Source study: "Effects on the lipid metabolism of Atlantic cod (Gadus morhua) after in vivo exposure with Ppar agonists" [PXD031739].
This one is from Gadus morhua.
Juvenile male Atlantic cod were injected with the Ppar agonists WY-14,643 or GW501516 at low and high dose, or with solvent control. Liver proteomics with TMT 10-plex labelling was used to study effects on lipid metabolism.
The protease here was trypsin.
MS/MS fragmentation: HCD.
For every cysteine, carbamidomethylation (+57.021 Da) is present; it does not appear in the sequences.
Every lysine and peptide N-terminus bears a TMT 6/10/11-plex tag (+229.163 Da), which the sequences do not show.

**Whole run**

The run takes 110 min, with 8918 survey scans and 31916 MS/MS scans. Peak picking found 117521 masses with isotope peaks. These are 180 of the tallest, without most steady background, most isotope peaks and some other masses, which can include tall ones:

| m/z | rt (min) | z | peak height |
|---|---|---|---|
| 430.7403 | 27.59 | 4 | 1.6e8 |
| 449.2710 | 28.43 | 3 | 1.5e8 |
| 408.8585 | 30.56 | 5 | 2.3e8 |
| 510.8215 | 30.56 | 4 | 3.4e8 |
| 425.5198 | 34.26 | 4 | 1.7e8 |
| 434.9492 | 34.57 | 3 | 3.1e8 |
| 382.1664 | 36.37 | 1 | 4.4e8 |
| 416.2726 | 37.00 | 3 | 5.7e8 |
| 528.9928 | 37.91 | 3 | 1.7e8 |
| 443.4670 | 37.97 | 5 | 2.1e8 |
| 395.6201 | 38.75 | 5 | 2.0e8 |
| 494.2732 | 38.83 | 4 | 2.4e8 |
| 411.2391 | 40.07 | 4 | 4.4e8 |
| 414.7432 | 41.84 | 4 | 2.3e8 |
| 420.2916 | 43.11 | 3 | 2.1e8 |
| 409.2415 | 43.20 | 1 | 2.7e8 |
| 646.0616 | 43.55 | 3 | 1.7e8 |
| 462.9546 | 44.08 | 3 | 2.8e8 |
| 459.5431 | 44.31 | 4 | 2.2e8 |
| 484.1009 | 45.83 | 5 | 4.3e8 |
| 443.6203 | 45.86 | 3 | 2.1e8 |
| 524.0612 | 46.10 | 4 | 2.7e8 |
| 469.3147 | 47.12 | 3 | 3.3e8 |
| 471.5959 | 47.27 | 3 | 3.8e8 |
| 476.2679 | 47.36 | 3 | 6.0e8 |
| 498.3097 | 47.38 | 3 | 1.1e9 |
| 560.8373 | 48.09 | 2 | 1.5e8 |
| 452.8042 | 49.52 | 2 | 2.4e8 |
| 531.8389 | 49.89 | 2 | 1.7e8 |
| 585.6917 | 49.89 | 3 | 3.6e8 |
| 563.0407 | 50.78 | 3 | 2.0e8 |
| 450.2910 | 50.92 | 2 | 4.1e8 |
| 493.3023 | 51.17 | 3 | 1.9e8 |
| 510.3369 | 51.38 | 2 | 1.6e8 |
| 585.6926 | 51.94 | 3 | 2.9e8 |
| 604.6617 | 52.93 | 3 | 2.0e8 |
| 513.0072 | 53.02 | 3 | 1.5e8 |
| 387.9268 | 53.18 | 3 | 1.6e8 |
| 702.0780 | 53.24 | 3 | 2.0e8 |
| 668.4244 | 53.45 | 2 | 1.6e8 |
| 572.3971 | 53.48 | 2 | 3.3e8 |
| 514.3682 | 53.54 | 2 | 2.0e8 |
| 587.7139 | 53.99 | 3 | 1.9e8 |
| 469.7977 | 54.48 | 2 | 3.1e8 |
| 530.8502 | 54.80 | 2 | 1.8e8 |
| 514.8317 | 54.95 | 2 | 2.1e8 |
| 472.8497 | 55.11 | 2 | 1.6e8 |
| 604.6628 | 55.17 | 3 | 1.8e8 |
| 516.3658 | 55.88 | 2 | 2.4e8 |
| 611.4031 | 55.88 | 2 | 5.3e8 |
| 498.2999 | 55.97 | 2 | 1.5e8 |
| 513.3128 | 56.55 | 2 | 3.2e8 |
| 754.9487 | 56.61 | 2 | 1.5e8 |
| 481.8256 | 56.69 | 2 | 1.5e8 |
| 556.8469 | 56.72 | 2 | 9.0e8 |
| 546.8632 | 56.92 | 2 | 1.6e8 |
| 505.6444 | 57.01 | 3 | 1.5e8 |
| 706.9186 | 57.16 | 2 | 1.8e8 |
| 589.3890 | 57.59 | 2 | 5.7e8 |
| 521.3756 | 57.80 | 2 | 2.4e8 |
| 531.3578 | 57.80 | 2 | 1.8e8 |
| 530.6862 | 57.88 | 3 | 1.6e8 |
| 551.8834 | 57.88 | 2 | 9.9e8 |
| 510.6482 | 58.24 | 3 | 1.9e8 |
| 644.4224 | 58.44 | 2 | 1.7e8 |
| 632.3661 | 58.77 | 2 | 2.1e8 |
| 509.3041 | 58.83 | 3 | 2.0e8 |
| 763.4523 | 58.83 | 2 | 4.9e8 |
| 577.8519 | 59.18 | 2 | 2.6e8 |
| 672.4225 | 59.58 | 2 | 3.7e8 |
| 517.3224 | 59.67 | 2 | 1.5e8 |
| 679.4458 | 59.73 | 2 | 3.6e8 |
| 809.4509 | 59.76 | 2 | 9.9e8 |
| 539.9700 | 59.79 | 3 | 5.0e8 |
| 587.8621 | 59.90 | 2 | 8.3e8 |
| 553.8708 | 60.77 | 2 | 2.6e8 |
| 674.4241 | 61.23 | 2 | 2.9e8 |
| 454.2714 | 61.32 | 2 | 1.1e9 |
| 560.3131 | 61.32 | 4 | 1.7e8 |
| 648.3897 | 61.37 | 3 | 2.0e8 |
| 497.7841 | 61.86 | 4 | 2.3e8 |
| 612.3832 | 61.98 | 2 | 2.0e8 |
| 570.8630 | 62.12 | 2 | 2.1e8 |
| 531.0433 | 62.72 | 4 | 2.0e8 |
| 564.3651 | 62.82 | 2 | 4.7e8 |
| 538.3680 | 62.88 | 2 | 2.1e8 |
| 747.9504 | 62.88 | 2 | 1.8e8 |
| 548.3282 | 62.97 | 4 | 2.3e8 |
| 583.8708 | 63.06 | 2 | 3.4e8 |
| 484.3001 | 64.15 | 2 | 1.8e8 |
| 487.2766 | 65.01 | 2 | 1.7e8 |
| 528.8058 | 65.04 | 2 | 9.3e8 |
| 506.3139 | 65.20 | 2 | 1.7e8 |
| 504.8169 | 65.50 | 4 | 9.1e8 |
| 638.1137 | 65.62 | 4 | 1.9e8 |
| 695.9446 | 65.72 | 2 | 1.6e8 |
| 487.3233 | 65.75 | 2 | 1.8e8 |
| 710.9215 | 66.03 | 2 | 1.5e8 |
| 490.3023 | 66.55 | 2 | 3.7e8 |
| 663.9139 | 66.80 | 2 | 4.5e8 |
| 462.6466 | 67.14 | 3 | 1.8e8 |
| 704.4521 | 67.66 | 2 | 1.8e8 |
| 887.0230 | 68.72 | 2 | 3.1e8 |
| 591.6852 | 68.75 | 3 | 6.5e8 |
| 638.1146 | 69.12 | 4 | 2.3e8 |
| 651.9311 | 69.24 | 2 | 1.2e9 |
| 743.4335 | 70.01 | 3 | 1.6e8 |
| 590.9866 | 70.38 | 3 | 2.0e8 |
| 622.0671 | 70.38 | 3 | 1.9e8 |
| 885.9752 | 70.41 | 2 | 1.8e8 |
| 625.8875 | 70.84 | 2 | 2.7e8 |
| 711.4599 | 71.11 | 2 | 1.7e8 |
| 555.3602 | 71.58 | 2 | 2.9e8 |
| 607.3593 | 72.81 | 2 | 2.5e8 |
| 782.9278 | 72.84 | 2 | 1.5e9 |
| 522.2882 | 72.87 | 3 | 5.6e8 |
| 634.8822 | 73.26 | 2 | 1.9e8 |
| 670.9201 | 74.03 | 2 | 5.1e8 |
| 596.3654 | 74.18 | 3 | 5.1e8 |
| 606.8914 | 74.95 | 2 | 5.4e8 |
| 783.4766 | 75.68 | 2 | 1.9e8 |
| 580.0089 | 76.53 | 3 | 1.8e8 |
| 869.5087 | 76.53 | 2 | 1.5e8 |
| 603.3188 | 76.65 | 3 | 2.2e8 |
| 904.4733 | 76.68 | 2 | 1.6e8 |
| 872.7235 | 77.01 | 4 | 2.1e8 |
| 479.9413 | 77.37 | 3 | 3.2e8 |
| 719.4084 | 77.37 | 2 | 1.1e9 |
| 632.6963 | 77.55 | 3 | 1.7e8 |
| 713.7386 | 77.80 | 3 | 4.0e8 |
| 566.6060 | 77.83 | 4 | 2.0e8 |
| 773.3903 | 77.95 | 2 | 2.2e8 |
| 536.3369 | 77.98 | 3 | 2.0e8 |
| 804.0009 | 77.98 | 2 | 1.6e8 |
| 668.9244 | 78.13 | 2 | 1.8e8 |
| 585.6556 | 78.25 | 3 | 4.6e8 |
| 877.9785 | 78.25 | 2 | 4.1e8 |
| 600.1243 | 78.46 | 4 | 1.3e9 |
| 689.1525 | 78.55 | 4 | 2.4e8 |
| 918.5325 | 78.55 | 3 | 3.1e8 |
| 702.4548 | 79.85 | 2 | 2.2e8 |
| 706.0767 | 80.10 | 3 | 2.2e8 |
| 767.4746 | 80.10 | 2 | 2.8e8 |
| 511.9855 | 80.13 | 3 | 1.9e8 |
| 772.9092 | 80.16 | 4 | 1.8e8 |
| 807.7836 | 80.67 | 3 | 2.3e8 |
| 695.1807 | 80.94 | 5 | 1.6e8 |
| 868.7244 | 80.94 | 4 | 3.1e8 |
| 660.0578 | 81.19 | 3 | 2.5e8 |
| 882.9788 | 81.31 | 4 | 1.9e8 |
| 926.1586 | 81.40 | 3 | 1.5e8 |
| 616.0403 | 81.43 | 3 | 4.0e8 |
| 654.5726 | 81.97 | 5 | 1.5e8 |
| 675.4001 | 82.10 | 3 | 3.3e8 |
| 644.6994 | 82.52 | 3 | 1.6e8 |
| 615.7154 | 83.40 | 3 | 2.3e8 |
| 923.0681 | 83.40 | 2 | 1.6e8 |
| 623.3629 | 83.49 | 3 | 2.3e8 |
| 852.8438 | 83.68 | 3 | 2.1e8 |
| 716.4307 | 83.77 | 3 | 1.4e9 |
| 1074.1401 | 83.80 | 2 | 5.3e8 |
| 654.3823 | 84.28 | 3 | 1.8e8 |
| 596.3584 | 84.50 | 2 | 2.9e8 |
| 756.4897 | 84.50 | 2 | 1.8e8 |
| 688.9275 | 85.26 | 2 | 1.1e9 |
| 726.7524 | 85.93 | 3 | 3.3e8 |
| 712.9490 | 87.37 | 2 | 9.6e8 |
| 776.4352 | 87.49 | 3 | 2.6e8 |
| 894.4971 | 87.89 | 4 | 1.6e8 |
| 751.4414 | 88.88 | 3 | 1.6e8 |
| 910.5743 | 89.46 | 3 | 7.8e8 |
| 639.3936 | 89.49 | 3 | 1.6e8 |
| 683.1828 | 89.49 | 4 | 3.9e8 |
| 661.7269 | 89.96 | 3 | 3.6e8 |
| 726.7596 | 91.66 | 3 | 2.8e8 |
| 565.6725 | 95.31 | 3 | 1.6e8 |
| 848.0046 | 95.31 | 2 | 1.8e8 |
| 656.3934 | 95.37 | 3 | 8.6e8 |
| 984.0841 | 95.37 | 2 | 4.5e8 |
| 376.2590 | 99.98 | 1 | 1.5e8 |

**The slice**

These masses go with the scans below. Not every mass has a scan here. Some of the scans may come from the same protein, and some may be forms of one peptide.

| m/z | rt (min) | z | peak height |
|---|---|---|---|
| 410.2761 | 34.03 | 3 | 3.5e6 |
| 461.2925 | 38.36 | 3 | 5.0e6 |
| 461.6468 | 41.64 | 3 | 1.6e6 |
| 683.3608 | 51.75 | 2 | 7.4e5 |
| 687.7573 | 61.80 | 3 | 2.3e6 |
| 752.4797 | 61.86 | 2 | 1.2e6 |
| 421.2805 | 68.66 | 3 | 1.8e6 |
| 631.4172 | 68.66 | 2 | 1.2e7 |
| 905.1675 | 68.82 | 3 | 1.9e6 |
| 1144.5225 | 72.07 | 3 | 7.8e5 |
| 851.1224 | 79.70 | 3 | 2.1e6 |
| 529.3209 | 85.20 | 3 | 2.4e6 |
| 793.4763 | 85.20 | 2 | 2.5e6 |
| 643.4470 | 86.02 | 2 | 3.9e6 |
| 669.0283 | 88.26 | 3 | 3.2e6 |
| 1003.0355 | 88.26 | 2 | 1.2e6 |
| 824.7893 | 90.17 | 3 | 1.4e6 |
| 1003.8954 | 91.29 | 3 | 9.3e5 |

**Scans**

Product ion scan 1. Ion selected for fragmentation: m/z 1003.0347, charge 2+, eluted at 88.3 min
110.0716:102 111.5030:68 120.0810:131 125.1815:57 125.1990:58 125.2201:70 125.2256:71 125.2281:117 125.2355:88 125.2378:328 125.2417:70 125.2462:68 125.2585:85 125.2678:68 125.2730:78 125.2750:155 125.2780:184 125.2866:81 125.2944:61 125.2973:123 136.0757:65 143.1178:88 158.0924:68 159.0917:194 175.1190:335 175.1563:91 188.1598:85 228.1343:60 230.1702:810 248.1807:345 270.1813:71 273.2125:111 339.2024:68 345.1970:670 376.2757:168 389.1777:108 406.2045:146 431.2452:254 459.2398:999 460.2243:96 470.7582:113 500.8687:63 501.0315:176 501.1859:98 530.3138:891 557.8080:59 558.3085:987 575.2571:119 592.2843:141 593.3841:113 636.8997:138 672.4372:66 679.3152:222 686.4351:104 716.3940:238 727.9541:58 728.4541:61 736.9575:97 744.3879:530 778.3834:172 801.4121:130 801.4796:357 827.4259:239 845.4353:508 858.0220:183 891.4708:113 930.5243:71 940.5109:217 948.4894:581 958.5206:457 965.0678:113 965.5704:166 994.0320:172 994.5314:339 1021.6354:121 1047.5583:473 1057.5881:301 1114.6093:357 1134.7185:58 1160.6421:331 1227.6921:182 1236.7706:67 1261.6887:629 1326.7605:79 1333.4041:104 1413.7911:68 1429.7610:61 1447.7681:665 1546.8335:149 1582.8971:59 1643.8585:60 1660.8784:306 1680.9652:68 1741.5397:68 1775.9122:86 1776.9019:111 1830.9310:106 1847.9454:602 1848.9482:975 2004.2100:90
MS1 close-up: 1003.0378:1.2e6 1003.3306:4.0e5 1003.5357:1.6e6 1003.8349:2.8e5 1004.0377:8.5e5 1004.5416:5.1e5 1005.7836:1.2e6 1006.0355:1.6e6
Proposed peptide: DNVWTLVGIVSWGSSR, confident, 99%
What each peak is:
175.1190 → y1
406.2045 → y4
592.2843 → y5
679.3152 → y6
778.3834 → y7
891.4708 → y8
948.4894 → y9
1047.5583 → y10
1160.6421 → y11
1261.6887 → y12
1447.7681 → y13
1546.8335 → y14
1660.8784 → y15
345.1970 → b1
459.2398 → b2
558.3085 → b3
744.3879 → b4
845.4353 → b5
958.5206 → b6
1057.5881 → b7
1114.6093 → b8
1227.6921 → b9
1326.7605 → b10
1413.7911 → b11
158.0924 → y1-NH3
389.1777 → y4-NH3
575.2571 → y5-NH3
1429.7610 → y13-H2O
1643.8585 → y15-NH3
827.4259 → b5-H2O
940.5109 → b6-H2O
431.2452 → a2
530.3138 → a3
716.3940 → a4
930.5243 → a6
994.0320 → prec-H2O++
994.5314 → prec-NH3++
270.1813 → int LVG
159.0917 → immonium W
230.1702 → intact tag

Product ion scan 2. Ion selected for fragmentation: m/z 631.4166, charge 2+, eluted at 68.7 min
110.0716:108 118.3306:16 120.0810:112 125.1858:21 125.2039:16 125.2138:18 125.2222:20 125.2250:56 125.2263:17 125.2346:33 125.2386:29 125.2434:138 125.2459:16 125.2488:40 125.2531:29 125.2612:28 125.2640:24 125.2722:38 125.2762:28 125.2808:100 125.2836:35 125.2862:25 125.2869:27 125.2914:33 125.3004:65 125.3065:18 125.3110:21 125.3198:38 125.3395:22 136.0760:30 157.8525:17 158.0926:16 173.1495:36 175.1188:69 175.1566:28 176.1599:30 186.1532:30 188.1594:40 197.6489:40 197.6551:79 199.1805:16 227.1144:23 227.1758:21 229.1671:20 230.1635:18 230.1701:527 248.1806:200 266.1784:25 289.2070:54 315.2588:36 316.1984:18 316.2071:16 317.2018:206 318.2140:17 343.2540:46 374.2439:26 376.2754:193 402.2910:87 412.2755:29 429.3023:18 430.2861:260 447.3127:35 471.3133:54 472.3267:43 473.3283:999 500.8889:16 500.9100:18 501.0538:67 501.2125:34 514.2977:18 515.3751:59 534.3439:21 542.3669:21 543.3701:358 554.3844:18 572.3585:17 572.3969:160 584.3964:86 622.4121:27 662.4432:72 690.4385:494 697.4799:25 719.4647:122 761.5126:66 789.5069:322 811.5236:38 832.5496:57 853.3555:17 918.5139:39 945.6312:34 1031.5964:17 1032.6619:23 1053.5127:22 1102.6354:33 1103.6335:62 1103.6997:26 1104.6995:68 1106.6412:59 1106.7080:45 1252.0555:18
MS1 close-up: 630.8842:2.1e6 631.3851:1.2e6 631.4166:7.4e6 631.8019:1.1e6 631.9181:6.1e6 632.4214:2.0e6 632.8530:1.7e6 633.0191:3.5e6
Proposed peptide: SLLFVPK, confident, 99%
What each peak is:
376.2754 → y1
473.3283 → y2
572.3969 → y3
719.4647 → y4
832.5496 → y5
945.6312 → y6
317.2018 → b1
430.2861 → b2
543.3701 → b3
690.4385 → b4
789.5069 → b5
554.3844 → y3-H2O
412.2755 → b2-H2O
289.2070 → a1
402.2910 → a2
515.3751 → a3
662.4432 → a4
761.5126 → a5
622.4121 → prec-H2O++
199.1805 → int LL-CO
227.1758 → int LL
374.2439 → int LLF
120.0810 → immonium F
230.1701 → intact tag

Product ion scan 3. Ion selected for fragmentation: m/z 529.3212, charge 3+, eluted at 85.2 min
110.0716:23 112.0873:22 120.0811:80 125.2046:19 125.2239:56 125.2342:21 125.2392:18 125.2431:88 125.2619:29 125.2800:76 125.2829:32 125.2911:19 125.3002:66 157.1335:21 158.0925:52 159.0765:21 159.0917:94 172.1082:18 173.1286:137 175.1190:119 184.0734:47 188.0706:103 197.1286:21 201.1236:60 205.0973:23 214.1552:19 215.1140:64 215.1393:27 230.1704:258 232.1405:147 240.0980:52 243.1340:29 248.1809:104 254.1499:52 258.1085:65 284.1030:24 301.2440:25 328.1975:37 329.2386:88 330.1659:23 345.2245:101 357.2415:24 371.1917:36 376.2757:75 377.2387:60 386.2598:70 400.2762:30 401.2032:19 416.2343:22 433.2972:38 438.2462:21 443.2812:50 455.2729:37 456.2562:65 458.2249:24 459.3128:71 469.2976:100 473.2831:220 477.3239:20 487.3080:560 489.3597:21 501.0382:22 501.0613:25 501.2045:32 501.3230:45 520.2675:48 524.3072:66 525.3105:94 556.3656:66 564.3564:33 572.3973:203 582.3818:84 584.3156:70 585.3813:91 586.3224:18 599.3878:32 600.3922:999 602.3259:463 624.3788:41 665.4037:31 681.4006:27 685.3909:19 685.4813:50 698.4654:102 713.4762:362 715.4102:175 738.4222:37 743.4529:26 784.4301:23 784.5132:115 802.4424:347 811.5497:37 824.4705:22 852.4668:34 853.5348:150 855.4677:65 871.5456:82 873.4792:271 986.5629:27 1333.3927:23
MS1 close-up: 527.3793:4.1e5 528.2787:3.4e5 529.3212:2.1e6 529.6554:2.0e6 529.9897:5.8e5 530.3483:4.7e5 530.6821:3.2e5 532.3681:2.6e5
Proposed peptide: VGTLLASLEQIGR, confident, 99%
What each peak is:
175.1190 → y1
232.1405 → y2
345.2245 → y3
473.2831 → y4
602.3259 → y5
715.4102 → y6
802.4424 → y7
873.4792 → y8
986.5629 → y9
329.2386 → b1
386.2598 → b2
487.3080 → b3
600.3922 → b4
713.4762 → b5
784.5132 → b6
871.5456 → b7
158.0925 → y1-NH3
215.1140 → y2-NH3
328.1975 → y3-NH3
455.2729 → y4-H2O
456.2562 → y4-NH3
584.3156 → y5-H2O
784.4301 → y7-H2O
855.4677 → y8-H2O
469.2976 → b3-H2O
582.3818 → b4-H2O
853.5348 → b7-H2O
301.2440 → a1
459.3128 → a3
572.3973 → a4
685.4813 → a5
159.0765 → int GT
173.1286 → int SL-CO
197.1286 → int TL-H2O
201.1236 → int SL
215.1393 → int TL
240.0980 → int EQ-H2O
243.1340 → int LE
258.1085 → int EQ
330.1659 → int SLE
371.1917 → int LEQ
401.2032 → int ASLE
458.2249 → int SLEQ
112.0873 → immonium R-NH3
230.1704 → intact tag

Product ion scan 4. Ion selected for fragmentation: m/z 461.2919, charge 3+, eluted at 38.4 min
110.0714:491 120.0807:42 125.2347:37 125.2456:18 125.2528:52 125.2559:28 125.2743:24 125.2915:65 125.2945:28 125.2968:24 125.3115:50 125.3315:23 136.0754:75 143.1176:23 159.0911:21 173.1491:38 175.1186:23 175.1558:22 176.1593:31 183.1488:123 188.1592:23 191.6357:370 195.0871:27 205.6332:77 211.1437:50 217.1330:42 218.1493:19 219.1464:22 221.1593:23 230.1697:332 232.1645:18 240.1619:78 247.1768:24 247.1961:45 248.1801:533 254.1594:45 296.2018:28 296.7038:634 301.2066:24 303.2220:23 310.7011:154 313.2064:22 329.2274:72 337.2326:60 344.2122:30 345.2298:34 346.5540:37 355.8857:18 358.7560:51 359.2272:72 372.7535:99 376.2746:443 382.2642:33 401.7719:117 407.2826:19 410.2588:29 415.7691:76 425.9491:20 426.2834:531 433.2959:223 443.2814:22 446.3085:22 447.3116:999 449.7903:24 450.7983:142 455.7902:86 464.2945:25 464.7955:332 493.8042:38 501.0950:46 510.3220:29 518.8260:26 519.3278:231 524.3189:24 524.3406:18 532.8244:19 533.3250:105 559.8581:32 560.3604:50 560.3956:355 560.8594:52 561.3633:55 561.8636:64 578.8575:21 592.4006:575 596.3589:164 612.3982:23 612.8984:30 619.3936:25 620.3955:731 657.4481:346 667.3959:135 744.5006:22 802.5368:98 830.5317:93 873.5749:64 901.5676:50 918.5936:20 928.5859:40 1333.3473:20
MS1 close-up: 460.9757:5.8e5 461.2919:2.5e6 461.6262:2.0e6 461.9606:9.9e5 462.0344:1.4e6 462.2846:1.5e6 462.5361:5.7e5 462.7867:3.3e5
Proposed peptide: no reliable match

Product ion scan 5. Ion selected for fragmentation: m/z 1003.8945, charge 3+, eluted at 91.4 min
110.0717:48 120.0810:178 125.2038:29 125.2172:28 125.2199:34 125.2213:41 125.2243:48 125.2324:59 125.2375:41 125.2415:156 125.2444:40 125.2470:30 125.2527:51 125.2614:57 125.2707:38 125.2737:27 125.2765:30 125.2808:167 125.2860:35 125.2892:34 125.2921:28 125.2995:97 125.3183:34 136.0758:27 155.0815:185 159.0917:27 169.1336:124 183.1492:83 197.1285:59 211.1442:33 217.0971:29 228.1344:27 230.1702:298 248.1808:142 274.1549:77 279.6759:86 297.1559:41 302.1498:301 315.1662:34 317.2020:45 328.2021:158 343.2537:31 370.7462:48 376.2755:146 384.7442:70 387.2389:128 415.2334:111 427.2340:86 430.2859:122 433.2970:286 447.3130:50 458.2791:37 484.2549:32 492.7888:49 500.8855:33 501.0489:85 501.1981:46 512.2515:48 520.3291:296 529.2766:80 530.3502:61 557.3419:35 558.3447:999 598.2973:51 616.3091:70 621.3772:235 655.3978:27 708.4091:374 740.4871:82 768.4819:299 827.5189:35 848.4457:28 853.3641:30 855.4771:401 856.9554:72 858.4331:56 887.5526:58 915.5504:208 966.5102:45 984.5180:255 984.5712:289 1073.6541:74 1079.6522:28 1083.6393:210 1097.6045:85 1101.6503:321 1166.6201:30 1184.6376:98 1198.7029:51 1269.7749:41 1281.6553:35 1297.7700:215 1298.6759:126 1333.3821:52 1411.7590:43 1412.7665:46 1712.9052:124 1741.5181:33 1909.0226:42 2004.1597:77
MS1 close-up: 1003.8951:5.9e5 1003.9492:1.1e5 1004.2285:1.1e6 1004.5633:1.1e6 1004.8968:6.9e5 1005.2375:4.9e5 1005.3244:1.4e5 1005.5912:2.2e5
Proposed peptide: SLQPLFSVPVPGFINSLEFSTSGK, confident, 99%
What each peak is:
376.2755 → y1
433.2970 → y2
520.3291 → y3
621.3772 → y4
708.4091 → y5
855.4771 → y6
984.5180 → y7
1097.6045 → y8
1184.6376 → y9
1298.6759 → y10
1411.7590 → y11
1712.9052 → y14
856.9554 → y14++
1909.0226 → y16
317.2020 → b1
430.2859 → b2
558.3447 → b3
655.3978 → b4
768.4819 → b5
915.5504 → b6
1101.6503 → b8
1198.7029 → b9
1297.7700 → b10
966.5102 → y7-H2O
484.2549 → y7-NH3++
1166.6201 → y9-H2O
1281.6553 → y10-NH3
848.4457 → y14-NH3++
984.5712 → b7-H2O
1083.6393 → b8-H2O
530.3502 → a3
740.4871 → a5
887.5526 → a6
1073.6541 → a8
1269.7749 → a10
155.0815 → int PG
169.1336 → int VP-CO
183.1492 → int PL-CO
197.1285 → int VP
211.1442 → int PL
228.1344 → int IN
297.1559 → int INS-H2O
302.1498 → int PGF
315.1662 → int INS
415.2334 → int PGFI
529.2766 → int PGFIN
616.3091 → int PGFINS
120.0810 → immonium F
230.1702 → intact tag
1412.7665 → y11 iso1

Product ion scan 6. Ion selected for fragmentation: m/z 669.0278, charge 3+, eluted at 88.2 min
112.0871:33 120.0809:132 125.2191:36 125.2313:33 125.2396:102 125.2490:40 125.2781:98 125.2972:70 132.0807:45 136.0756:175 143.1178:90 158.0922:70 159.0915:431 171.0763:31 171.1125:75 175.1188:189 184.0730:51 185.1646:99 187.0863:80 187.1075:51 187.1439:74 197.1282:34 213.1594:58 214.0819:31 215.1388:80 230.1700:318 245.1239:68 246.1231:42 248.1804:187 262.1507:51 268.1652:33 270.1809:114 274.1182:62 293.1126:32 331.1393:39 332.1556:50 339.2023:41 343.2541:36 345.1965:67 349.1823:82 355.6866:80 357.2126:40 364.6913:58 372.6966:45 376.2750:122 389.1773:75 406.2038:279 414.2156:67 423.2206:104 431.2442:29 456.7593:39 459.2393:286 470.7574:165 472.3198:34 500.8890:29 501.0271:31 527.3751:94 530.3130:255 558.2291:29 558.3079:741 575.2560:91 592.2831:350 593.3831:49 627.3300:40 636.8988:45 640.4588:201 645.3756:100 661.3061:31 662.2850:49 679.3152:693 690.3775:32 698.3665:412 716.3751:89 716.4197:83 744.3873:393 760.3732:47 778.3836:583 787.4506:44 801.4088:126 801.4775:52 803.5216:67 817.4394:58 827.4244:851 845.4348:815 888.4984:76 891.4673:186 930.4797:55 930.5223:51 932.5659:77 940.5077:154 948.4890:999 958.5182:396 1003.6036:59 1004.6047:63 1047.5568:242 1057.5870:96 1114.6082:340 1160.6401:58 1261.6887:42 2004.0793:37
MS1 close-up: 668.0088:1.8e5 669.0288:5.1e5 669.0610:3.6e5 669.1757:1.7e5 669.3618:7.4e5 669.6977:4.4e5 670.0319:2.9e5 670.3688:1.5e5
Same neutral mass as scan 1, in a different charge state and at about the same time. Recurring here: scan 1's y5, y6, y7, y8, y9, y10, y11 and y12.
Proposed peptide: DNVWTLVGIVSWGSSR, confident, 99%
What each peak is:
175.1188 → y1
262.1507 → y2
349.1823 → y3
406.2038 → y4
592.2831 → y5
679.3152 → y6
778.3836 → y7
891.4673 → y8
948.4890 → y9
1047.5568 → y10
1160.6401 → y11
1261.6887 → y12
345.1965 → b1
459.2393 → b2
558.3079 → b3
744.3873 → b4
845.4348 → b5
958.5182 → b6
1057.5870 → b7
1114.6082 → b8
158.0922 → y1-NH3
245.1239 → y2-NH3
332.1556 → y3-NH3
389.1773 → y4-NH3
575.2560 → y5-NH3
661.3061 → y6-H2O
662.2850 → y6-NH3
760.3732 → y7-H2O
930.4797 → y9-H2O
827.4244 → b5-H2O
940.5077 → b6-H2O
431.2442 → a2
530.3130 → a3
817.4394 → a5
930.5223 → a6
143.1178 → int GI-CO
171.1125 → int GI
185.1646 → int LV-CO
187.1075 → int VS
187.1439 → int TL-CO
197.1282 → int TL-H2O
213.1594 → int LV
215.1388 → int TL
246.1231 → int SW-CO
270.1809 → int LVG
274.1182 → int SW
331.1393 → int SWG
357.2126 → int GIVS
112.0871 → immonium R-NH3
159.0915 → immonium W
230.1700 → intact tag

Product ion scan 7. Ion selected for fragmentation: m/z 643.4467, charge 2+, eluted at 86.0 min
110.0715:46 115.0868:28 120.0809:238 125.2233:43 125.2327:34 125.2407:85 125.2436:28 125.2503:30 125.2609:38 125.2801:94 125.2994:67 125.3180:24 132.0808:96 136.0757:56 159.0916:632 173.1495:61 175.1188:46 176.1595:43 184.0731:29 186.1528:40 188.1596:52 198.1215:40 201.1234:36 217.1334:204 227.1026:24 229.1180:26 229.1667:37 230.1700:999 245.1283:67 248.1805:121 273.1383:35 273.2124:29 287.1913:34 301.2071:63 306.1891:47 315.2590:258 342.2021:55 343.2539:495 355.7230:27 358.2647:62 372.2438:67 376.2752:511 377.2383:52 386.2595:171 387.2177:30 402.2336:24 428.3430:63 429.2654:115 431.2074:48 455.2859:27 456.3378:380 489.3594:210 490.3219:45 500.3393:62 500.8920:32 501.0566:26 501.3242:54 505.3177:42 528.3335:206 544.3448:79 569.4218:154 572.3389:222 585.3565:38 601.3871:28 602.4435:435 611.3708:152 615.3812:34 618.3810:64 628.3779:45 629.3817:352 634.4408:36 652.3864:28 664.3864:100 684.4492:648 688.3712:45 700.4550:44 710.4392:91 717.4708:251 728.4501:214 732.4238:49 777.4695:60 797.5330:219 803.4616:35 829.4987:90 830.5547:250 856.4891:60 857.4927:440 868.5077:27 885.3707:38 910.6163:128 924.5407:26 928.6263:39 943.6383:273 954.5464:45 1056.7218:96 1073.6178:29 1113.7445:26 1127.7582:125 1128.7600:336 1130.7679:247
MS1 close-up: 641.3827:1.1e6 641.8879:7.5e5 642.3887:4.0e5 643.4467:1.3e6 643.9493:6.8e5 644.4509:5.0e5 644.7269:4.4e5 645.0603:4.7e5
Proposed peptide: LLLDLLK, possible, 40%; LLIDLIK, possible, 40%; LILDIIK, unlikely, 5%; LLLDLIK, unlikely, 5%
What each peak is for the first candidate:
376.2752 → y1
489.3594 → y2
602.4435 → y3
717.4708 → y4
830.5547 → y5
943.6383 → y6
343.2539 → b1
456.3378 → b2
569.4218 → b3
684.4492 → b4
797.5330 → b5
910.6163 → b6
358.2647 → y1-H2O
315.2590 → a1
428.3430 → a2
634.4408 → prec-H2O++
342.2021 → int LLD
455.2859 → int LLDL
230.1700 → intact tag

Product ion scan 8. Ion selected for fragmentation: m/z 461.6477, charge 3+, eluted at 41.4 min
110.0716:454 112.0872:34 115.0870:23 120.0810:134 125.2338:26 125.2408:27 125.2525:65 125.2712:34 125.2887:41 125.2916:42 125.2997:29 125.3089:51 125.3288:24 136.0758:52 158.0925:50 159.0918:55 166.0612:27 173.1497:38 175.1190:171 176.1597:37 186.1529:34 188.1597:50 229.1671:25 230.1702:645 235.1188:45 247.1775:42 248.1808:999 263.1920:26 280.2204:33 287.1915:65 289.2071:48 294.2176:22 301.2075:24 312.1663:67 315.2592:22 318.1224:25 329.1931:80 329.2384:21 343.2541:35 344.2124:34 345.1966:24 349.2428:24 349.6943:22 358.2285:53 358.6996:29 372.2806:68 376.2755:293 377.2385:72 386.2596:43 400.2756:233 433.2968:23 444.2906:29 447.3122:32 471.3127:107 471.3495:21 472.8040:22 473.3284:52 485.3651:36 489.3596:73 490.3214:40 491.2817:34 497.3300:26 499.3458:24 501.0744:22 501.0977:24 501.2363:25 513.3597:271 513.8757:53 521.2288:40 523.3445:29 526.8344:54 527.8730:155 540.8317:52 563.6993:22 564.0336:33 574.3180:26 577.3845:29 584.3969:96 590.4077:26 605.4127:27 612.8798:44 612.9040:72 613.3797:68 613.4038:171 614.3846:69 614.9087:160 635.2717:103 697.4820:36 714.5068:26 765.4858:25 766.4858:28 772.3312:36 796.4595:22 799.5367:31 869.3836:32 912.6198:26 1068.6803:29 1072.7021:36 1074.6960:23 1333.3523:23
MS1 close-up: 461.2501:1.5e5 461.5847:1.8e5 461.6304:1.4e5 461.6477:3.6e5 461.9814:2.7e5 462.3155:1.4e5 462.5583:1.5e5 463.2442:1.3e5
Proposed peptide: GALILKPGR, confident, 99%
What each peak is:
175.1190 → y1
329.1931 → y3
799.5367 → y5
400.2756 → y5++
912.6198 → y6
513.3597 → y7++
287.1915 → b1
358.2285 → b2
471.3127 → b3
584.3969 → b4
697.4820 → b5
527.8730 → b6++
158.0925 → y1-NH3
312.1663 → y3-NH3
112.0872 → immonium R-NH3
230.1702 → intact tag

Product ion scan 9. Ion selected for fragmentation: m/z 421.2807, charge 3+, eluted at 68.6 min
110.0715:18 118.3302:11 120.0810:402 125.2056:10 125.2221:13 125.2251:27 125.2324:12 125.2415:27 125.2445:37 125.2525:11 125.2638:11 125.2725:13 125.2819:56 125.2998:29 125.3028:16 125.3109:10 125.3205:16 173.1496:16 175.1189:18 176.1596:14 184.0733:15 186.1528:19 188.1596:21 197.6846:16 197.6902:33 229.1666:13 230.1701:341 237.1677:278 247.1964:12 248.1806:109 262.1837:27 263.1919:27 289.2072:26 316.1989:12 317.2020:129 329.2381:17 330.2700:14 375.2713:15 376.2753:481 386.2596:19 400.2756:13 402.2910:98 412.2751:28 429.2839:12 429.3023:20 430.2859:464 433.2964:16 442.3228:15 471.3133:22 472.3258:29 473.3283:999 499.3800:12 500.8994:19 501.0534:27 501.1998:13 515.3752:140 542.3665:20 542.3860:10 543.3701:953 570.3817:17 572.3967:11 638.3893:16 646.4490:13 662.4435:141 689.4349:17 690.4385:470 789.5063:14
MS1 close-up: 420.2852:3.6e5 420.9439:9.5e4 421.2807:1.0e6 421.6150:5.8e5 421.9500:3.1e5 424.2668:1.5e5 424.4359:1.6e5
The same neutral mass as scan 2, in a different charge state and at about the same time. The peaks in common include that scan's b1, b2, b3, b4, b5, y1, y2 and y3.
Proposed peptide: SLLFVPK, confident, 99%
What each peak is:
376.2753 → y1
473.3283 → y2
237.1677 → y2++
572.3967 → y3
317.2020 → b1
430.2859 → b2
543.3701 → b3
690.4385 → b4
789.5063 → b5
412.2751 → b2-H2O
289.2072 → a1
402.2910 → a2
515.3752 → a3
662.4435 → a4
120.0810 → immonium F
230.1701 → intact tag

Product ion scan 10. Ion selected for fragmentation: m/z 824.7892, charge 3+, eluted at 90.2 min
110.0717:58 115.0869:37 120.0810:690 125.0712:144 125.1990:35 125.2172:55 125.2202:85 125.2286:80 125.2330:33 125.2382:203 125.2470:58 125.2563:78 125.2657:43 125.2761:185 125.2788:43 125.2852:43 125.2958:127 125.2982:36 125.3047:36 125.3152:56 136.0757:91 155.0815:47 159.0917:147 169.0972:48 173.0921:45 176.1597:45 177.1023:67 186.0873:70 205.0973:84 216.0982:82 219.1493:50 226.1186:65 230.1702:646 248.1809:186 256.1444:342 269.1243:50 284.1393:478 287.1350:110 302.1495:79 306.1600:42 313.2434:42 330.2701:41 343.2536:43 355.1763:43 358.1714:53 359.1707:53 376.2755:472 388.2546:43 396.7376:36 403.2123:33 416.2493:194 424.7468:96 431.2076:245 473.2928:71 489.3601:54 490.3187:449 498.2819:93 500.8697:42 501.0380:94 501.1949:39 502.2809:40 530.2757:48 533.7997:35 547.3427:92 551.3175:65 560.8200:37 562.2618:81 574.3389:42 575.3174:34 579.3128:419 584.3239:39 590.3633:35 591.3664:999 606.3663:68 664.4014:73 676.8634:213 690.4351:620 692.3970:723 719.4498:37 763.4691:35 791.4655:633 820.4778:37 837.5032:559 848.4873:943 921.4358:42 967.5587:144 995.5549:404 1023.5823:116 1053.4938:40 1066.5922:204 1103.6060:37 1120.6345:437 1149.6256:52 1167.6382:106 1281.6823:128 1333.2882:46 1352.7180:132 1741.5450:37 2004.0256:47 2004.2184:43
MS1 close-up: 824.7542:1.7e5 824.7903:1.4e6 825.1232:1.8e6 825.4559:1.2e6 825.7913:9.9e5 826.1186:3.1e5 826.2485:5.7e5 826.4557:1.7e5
Proposed peptide: WYLVGFATNAPWFVTNK, confident, 99%
What each peak is:
376.2755 → y1
490.3187 → y2
591.3664 → y3
690.4351 → y4
837.5032 → y5
1023.5823 → y6
1120.6345 → y7
560.8200 → y7++
416.2493 → b1
579.3128 → b2
692.3970 → b3
791.4655 → b4
848.4873 → b5
995.5549 → b6
1066.5922 → b7
1167.6382 → b8
1281.6823 → b9
1352.7180 → b10
473.2928 → y2-NH3
574.3389 → y3-NH3
820.4778 → y5-NH3
1103.6060 → y7-NH3
1149.6256 → b8-H2O
388.2546 → a1
551.3175 → a2
664.4014 → a3
763.4691 → a4
967.5587 → a6
155.0815 → int AT-H2O
169.0972 → int AP
173.0921 → int AT
177.1023 → int GF-CO
186.0873 → int NA
205.0973 → int GF
216.0982 → int TN
256.1444 → int PW-CO
269.1243 → int ATN-H2O
284.1393 → int PW
287.1350 → int ATN
355.1763 → int APW
358.1714 → int ATNA
431.2076 → int PWF
530.2757 → int PWFV
120.0810 → immonium F
136.0757 → immonium Y
159.0917 → immonium W
230.1702 → intact tag

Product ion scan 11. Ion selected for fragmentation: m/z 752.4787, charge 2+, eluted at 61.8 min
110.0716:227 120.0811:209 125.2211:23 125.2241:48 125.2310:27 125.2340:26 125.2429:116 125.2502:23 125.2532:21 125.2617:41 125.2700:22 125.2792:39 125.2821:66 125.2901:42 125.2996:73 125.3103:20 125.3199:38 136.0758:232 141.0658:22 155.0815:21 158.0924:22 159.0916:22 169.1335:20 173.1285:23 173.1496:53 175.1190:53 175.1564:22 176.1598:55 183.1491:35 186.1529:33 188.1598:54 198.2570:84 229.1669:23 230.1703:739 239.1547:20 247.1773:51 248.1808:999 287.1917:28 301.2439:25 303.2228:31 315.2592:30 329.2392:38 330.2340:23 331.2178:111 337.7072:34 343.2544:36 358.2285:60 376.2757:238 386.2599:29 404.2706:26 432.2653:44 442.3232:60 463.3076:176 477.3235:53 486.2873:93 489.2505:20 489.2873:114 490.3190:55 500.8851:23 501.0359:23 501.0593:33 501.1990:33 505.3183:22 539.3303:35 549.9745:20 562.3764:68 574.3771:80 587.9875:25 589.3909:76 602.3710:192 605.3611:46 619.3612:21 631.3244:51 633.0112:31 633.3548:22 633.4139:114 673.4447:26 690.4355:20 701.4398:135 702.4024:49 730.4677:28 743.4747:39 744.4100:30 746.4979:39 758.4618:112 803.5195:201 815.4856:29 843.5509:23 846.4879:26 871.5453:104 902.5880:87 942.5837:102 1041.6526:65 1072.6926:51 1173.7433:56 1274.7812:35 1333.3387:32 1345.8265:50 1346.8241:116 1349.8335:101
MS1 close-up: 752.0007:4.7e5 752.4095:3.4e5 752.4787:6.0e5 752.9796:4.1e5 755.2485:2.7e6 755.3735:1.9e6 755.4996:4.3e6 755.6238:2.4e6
Proposed peptide: TTGLVGLAVSK, confident, 99%
What each peak is:
376.2757 → y1
463.3076 → y2
562.3764 → y3
633.4139 → y4
746.4979 → y5
803.5195 → y6
902.5880 → y7
1072.6926 → y9
1173.7433 → y10
331.2178 → b1
432.2653 → b2
489.2873 → b3
602.3710 → b4
701.4398 → b5
758.4618 → b6
871.5453 → b7
942.5837 → b8
1041.6526 → b9
303.2228 → a1
404.2706 → a2
574.3771 → a4
673.4447 → a5
730.4677 → a6
843.5509 → a7
743.4747 → prec-H2O++
230.1703 → intact tag

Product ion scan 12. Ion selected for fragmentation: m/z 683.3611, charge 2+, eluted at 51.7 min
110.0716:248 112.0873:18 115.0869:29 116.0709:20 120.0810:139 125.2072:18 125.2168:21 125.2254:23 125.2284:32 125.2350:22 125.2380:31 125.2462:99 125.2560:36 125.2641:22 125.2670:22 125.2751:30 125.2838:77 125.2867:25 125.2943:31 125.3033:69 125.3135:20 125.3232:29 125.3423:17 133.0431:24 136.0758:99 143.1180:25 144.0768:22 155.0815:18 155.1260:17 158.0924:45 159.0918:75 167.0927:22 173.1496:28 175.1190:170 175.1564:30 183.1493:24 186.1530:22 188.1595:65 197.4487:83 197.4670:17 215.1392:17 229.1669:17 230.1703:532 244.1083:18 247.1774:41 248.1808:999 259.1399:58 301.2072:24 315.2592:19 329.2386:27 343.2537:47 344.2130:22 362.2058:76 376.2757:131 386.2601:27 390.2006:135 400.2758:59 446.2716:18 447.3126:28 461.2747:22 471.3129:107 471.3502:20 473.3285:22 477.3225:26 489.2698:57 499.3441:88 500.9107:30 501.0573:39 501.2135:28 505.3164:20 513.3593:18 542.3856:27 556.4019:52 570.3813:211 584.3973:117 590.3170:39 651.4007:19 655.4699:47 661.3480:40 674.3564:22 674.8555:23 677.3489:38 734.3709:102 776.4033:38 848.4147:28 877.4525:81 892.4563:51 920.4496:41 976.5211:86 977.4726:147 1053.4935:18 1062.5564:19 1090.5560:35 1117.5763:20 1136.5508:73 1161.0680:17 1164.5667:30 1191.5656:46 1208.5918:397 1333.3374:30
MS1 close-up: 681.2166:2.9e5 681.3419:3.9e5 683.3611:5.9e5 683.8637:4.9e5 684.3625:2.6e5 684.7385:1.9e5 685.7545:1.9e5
Proposed peptide: CVTSGWGLTR, confident, 99%
What each peak is:
175.1190 → y1
446.2716 → y4
776.4033 → y7
877.4525 → y8
976.5211 → y9
390.2006 → b1
489.2698 → b2
590.3170 → b3
677.3489 → b4
734.3709 → b5
920.4496 → b6
977.4726 → b7
1090.5560 → b8
158.0924 → y1-NH3
259.1399 → y2-NH3
362.2058 → a1
461.2747 → a2
892.4563 → a6
1062.5564 → a8
674.3564 → prec-H2O++
112.0873 → immonium R-NH3
133.0431 → immonium C(cam)
159.0918 → immonium W
230.1703 → intact tag
674.8555 → prec-H2O++ iso1

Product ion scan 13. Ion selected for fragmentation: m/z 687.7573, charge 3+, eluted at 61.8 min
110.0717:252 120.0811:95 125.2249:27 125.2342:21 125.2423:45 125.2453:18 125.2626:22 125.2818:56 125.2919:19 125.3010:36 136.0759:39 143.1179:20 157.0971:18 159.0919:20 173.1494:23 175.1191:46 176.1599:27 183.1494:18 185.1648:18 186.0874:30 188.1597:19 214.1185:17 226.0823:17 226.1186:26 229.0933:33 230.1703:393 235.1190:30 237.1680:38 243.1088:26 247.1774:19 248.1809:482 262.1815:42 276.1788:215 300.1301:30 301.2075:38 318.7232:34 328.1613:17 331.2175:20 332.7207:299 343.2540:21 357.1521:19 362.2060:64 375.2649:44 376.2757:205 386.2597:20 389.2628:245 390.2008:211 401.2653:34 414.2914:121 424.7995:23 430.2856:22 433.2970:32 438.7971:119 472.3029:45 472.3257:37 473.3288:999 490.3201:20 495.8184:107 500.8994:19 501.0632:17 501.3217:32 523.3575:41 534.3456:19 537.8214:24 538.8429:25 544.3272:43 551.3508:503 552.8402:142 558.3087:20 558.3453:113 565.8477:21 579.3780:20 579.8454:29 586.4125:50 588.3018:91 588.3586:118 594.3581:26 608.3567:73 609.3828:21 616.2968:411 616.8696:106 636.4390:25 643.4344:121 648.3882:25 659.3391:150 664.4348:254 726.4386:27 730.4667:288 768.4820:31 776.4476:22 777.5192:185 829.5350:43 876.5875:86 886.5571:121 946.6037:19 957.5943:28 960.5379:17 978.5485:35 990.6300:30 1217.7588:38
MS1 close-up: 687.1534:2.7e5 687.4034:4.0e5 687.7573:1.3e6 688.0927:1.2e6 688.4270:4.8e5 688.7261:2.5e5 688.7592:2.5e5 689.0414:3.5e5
Proposed peptide: ALHILVNNAGVSGLPK, confident, 99%
What each peak is:
376.2757 → y1
473.3288 → y2
237.1680 → y2++
586.4125 → y3
643.4344 → y4
730.4667 → y5
829.5350 → y6
886.5571 → y7
957.5943 → y8
301.2075 → b1
414.2914 → b2
551.3508 → b3
276.1788 → b3++
664.4348 → b4
332.7207 → b4++
777.5192 → b5
389.2628 → b5++
876.5875 → b6
438.7971 → b6++
990.6300 → b7
495.8184 → b7++
552.8402 → b8++
588.3586 → b9++
616.8696 → b10++
544.3272 → b8-NH3++
579.8454 → b9-NH3++
608.3567 → b10-NH3++
523.3575 → a3
636.4390 → a4
157.0971 → int GV
186.0874 → int NA
214.1185 → int VN
229.0933 → int NN
243.1088 → int NAG
300.1301 → int NNA
328.1613 → int VNN
357.1521 → int NNAG
110.0717 → immonium H
230.1703 → intact tag

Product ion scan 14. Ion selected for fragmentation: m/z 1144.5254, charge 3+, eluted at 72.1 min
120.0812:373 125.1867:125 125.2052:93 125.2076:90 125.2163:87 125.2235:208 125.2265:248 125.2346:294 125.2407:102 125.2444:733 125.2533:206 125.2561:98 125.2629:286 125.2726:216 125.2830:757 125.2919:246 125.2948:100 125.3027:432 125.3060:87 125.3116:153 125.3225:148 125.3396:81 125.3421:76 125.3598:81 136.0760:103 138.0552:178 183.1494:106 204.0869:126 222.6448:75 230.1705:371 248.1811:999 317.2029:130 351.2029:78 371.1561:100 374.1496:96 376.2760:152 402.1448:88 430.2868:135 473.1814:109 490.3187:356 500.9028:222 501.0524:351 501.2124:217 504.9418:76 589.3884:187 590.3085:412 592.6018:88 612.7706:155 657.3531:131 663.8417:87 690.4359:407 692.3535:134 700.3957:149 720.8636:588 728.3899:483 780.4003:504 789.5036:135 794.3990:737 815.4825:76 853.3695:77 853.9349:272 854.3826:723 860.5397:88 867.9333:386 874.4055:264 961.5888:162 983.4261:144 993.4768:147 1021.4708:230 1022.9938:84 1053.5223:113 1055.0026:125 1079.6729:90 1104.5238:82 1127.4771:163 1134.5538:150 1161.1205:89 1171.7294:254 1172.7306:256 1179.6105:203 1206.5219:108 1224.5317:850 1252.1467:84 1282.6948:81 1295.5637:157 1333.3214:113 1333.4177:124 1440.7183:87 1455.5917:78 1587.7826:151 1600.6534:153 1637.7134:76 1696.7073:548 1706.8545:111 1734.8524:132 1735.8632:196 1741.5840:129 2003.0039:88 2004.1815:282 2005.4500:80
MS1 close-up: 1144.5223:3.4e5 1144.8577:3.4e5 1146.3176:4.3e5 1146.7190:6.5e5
Proposed peptide: not identified

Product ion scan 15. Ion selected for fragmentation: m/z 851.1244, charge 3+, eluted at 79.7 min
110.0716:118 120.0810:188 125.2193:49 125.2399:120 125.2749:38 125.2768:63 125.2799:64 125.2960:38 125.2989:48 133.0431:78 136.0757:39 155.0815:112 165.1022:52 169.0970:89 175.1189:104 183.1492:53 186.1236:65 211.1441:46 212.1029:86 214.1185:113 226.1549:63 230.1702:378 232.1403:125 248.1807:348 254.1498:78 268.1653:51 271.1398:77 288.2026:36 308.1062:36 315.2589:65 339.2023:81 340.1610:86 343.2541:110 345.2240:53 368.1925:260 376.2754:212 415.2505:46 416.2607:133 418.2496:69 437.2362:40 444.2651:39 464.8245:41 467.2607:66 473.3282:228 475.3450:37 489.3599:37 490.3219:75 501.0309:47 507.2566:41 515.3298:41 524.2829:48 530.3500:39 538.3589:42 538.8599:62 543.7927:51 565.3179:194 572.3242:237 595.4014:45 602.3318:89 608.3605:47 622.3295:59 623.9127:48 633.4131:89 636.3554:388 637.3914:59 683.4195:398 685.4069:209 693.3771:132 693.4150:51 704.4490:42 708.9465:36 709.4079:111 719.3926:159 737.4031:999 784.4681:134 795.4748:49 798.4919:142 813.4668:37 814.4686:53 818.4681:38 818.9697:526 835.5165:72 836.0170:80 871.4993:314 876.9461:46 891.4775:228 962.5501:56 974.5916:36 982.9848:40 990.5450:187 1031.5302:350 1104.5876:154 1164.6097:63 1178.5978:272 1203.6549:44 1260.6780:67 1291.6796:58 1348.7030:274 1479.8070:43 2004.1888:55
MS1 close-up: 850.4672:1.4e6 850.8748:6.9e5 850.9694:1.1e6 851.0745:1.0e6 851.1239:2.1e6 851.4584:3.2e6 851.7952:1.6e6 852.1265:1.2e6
Proposed peptide: STFATPGVNVGLFCSTPAVAIGR, confident, 99%
What each peak is:
175.1189 → y1
232.1403 → y2
345.2240 → y3
416.2607 → y4
515.3298 → y5
683.4195 → y7
784.4681 → y8
871.4993 → y9
1031.5302 → y10
1178.5978 → y11
1291.6796 → y12
1348.7030 → y13
418.2496 → b2
565.3179 → b3
636.3554 → b4
737.4031 → b5
891.4775 → b7
990.5450 → b8
1104.5876 → b9
1203.6549 → b10
1260.6780 → b11
719.3926 → b5-H2O
608.3605 → a4
709.4079 → a5
962.5501 → a8
155.0815 → int PG
169.0970 → int PA
186.1236 → int VN-CO
214.1185 → int VN
254.1498 → int PGV
268.1653 → int PAV
271.1398 → int GVN
308.1062 → int FC
339.2023 → int PAVA
368.1925 → int PGVN
467.2607 → int PGVNV
524.2829 → int PGVNVG
120.0810 → immonium F
133.0431 → immonium C(cam)
230.1702 → intact tag

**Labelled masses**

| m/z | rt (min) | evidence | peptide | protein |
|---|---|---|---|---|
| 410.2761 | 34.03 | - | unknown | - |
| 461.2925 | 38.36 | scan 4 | unknown | - |
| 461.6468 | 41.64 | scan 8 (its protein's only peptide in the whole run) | GALILKPGR | ER membrane protein complex subunit 10 (A0A8C4Z6D7) (rests on one peptide) |
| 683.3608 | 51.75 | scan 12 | CVTSGWGLTR | Chymotrypsin B (P80646) |
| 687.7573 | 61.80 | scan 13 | ALHILVNNAGVSGLPK | Zgc:64106 (A0A8C4Z9H6) |
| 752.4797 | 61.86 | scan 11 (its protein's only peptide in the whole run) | TTGLVGLAVSK | ndufa5 (rests on one peptide) |
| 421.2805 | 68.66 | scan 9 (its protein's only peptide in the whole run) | SLLFVPK | g6fl (rests on one peptide) |
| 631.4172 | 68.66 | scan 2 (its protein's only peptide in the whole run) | SLLFVPK | g6fl (rests on one peptide) |
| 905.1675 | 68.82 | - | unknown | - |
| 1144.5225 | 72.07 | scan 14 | unknown | - |
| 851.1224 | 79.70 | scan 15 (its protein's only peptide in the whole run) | STFATPGVNVGLFCSTPAVAIGR | echdc3 (rests on one peptide) |
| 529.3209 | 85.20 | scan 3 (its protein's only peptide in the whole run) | VGTLLASLEQIGR | Pre-B-cell leukemia transcription factor-interacting protein 1 (A0A8C5AEY6) (rests on one peptide) |
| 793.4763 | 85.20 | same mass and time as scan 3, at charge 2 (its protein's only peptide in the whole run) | VGTLLASLEQIGR | Pre-B-cell leukemia transcription factor-interacting protein 1 (A0A8C5AEY6) (rests on one peptide) |
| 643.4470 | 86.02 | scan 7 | LLLDLLK (I or L uncertain) | Zgc:64106 (A0A8C4Z9H6) |
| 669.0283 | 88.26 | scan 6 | DNVWTLVGIVSWGSSR | Chymotrypsin B (P80646) |
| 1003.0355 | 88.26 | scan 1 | DNVWTLVGIVSWGSSR | Chymotrypsin B (P80646) |
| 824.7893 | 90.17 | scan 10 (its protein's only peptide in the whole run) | WYLVGFATNAPWFVTNK | Prostaglandin D2 synthase b, tandem duplicate 1 (A0A8C5F684) (rests on one peptide) |
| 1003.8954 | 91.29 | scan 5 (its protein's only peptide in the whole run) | SLQPLFSVPVPGFINSLEFSTSGK | RRP9 (rests on one peptide) |

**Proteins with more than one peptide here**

- Scans 1, 6 and 12: 2 peptides of Chymotrypsin B (P80646). These scans cover residues 135-144 and 204-219 of its 245 residues.
- Scans 7 and 13: 2 peptides of Zgc:64106 (zgc:64106, A0A8C4Z9H6). These scans cover residues 121-136 and 160-166 of its 321 residues.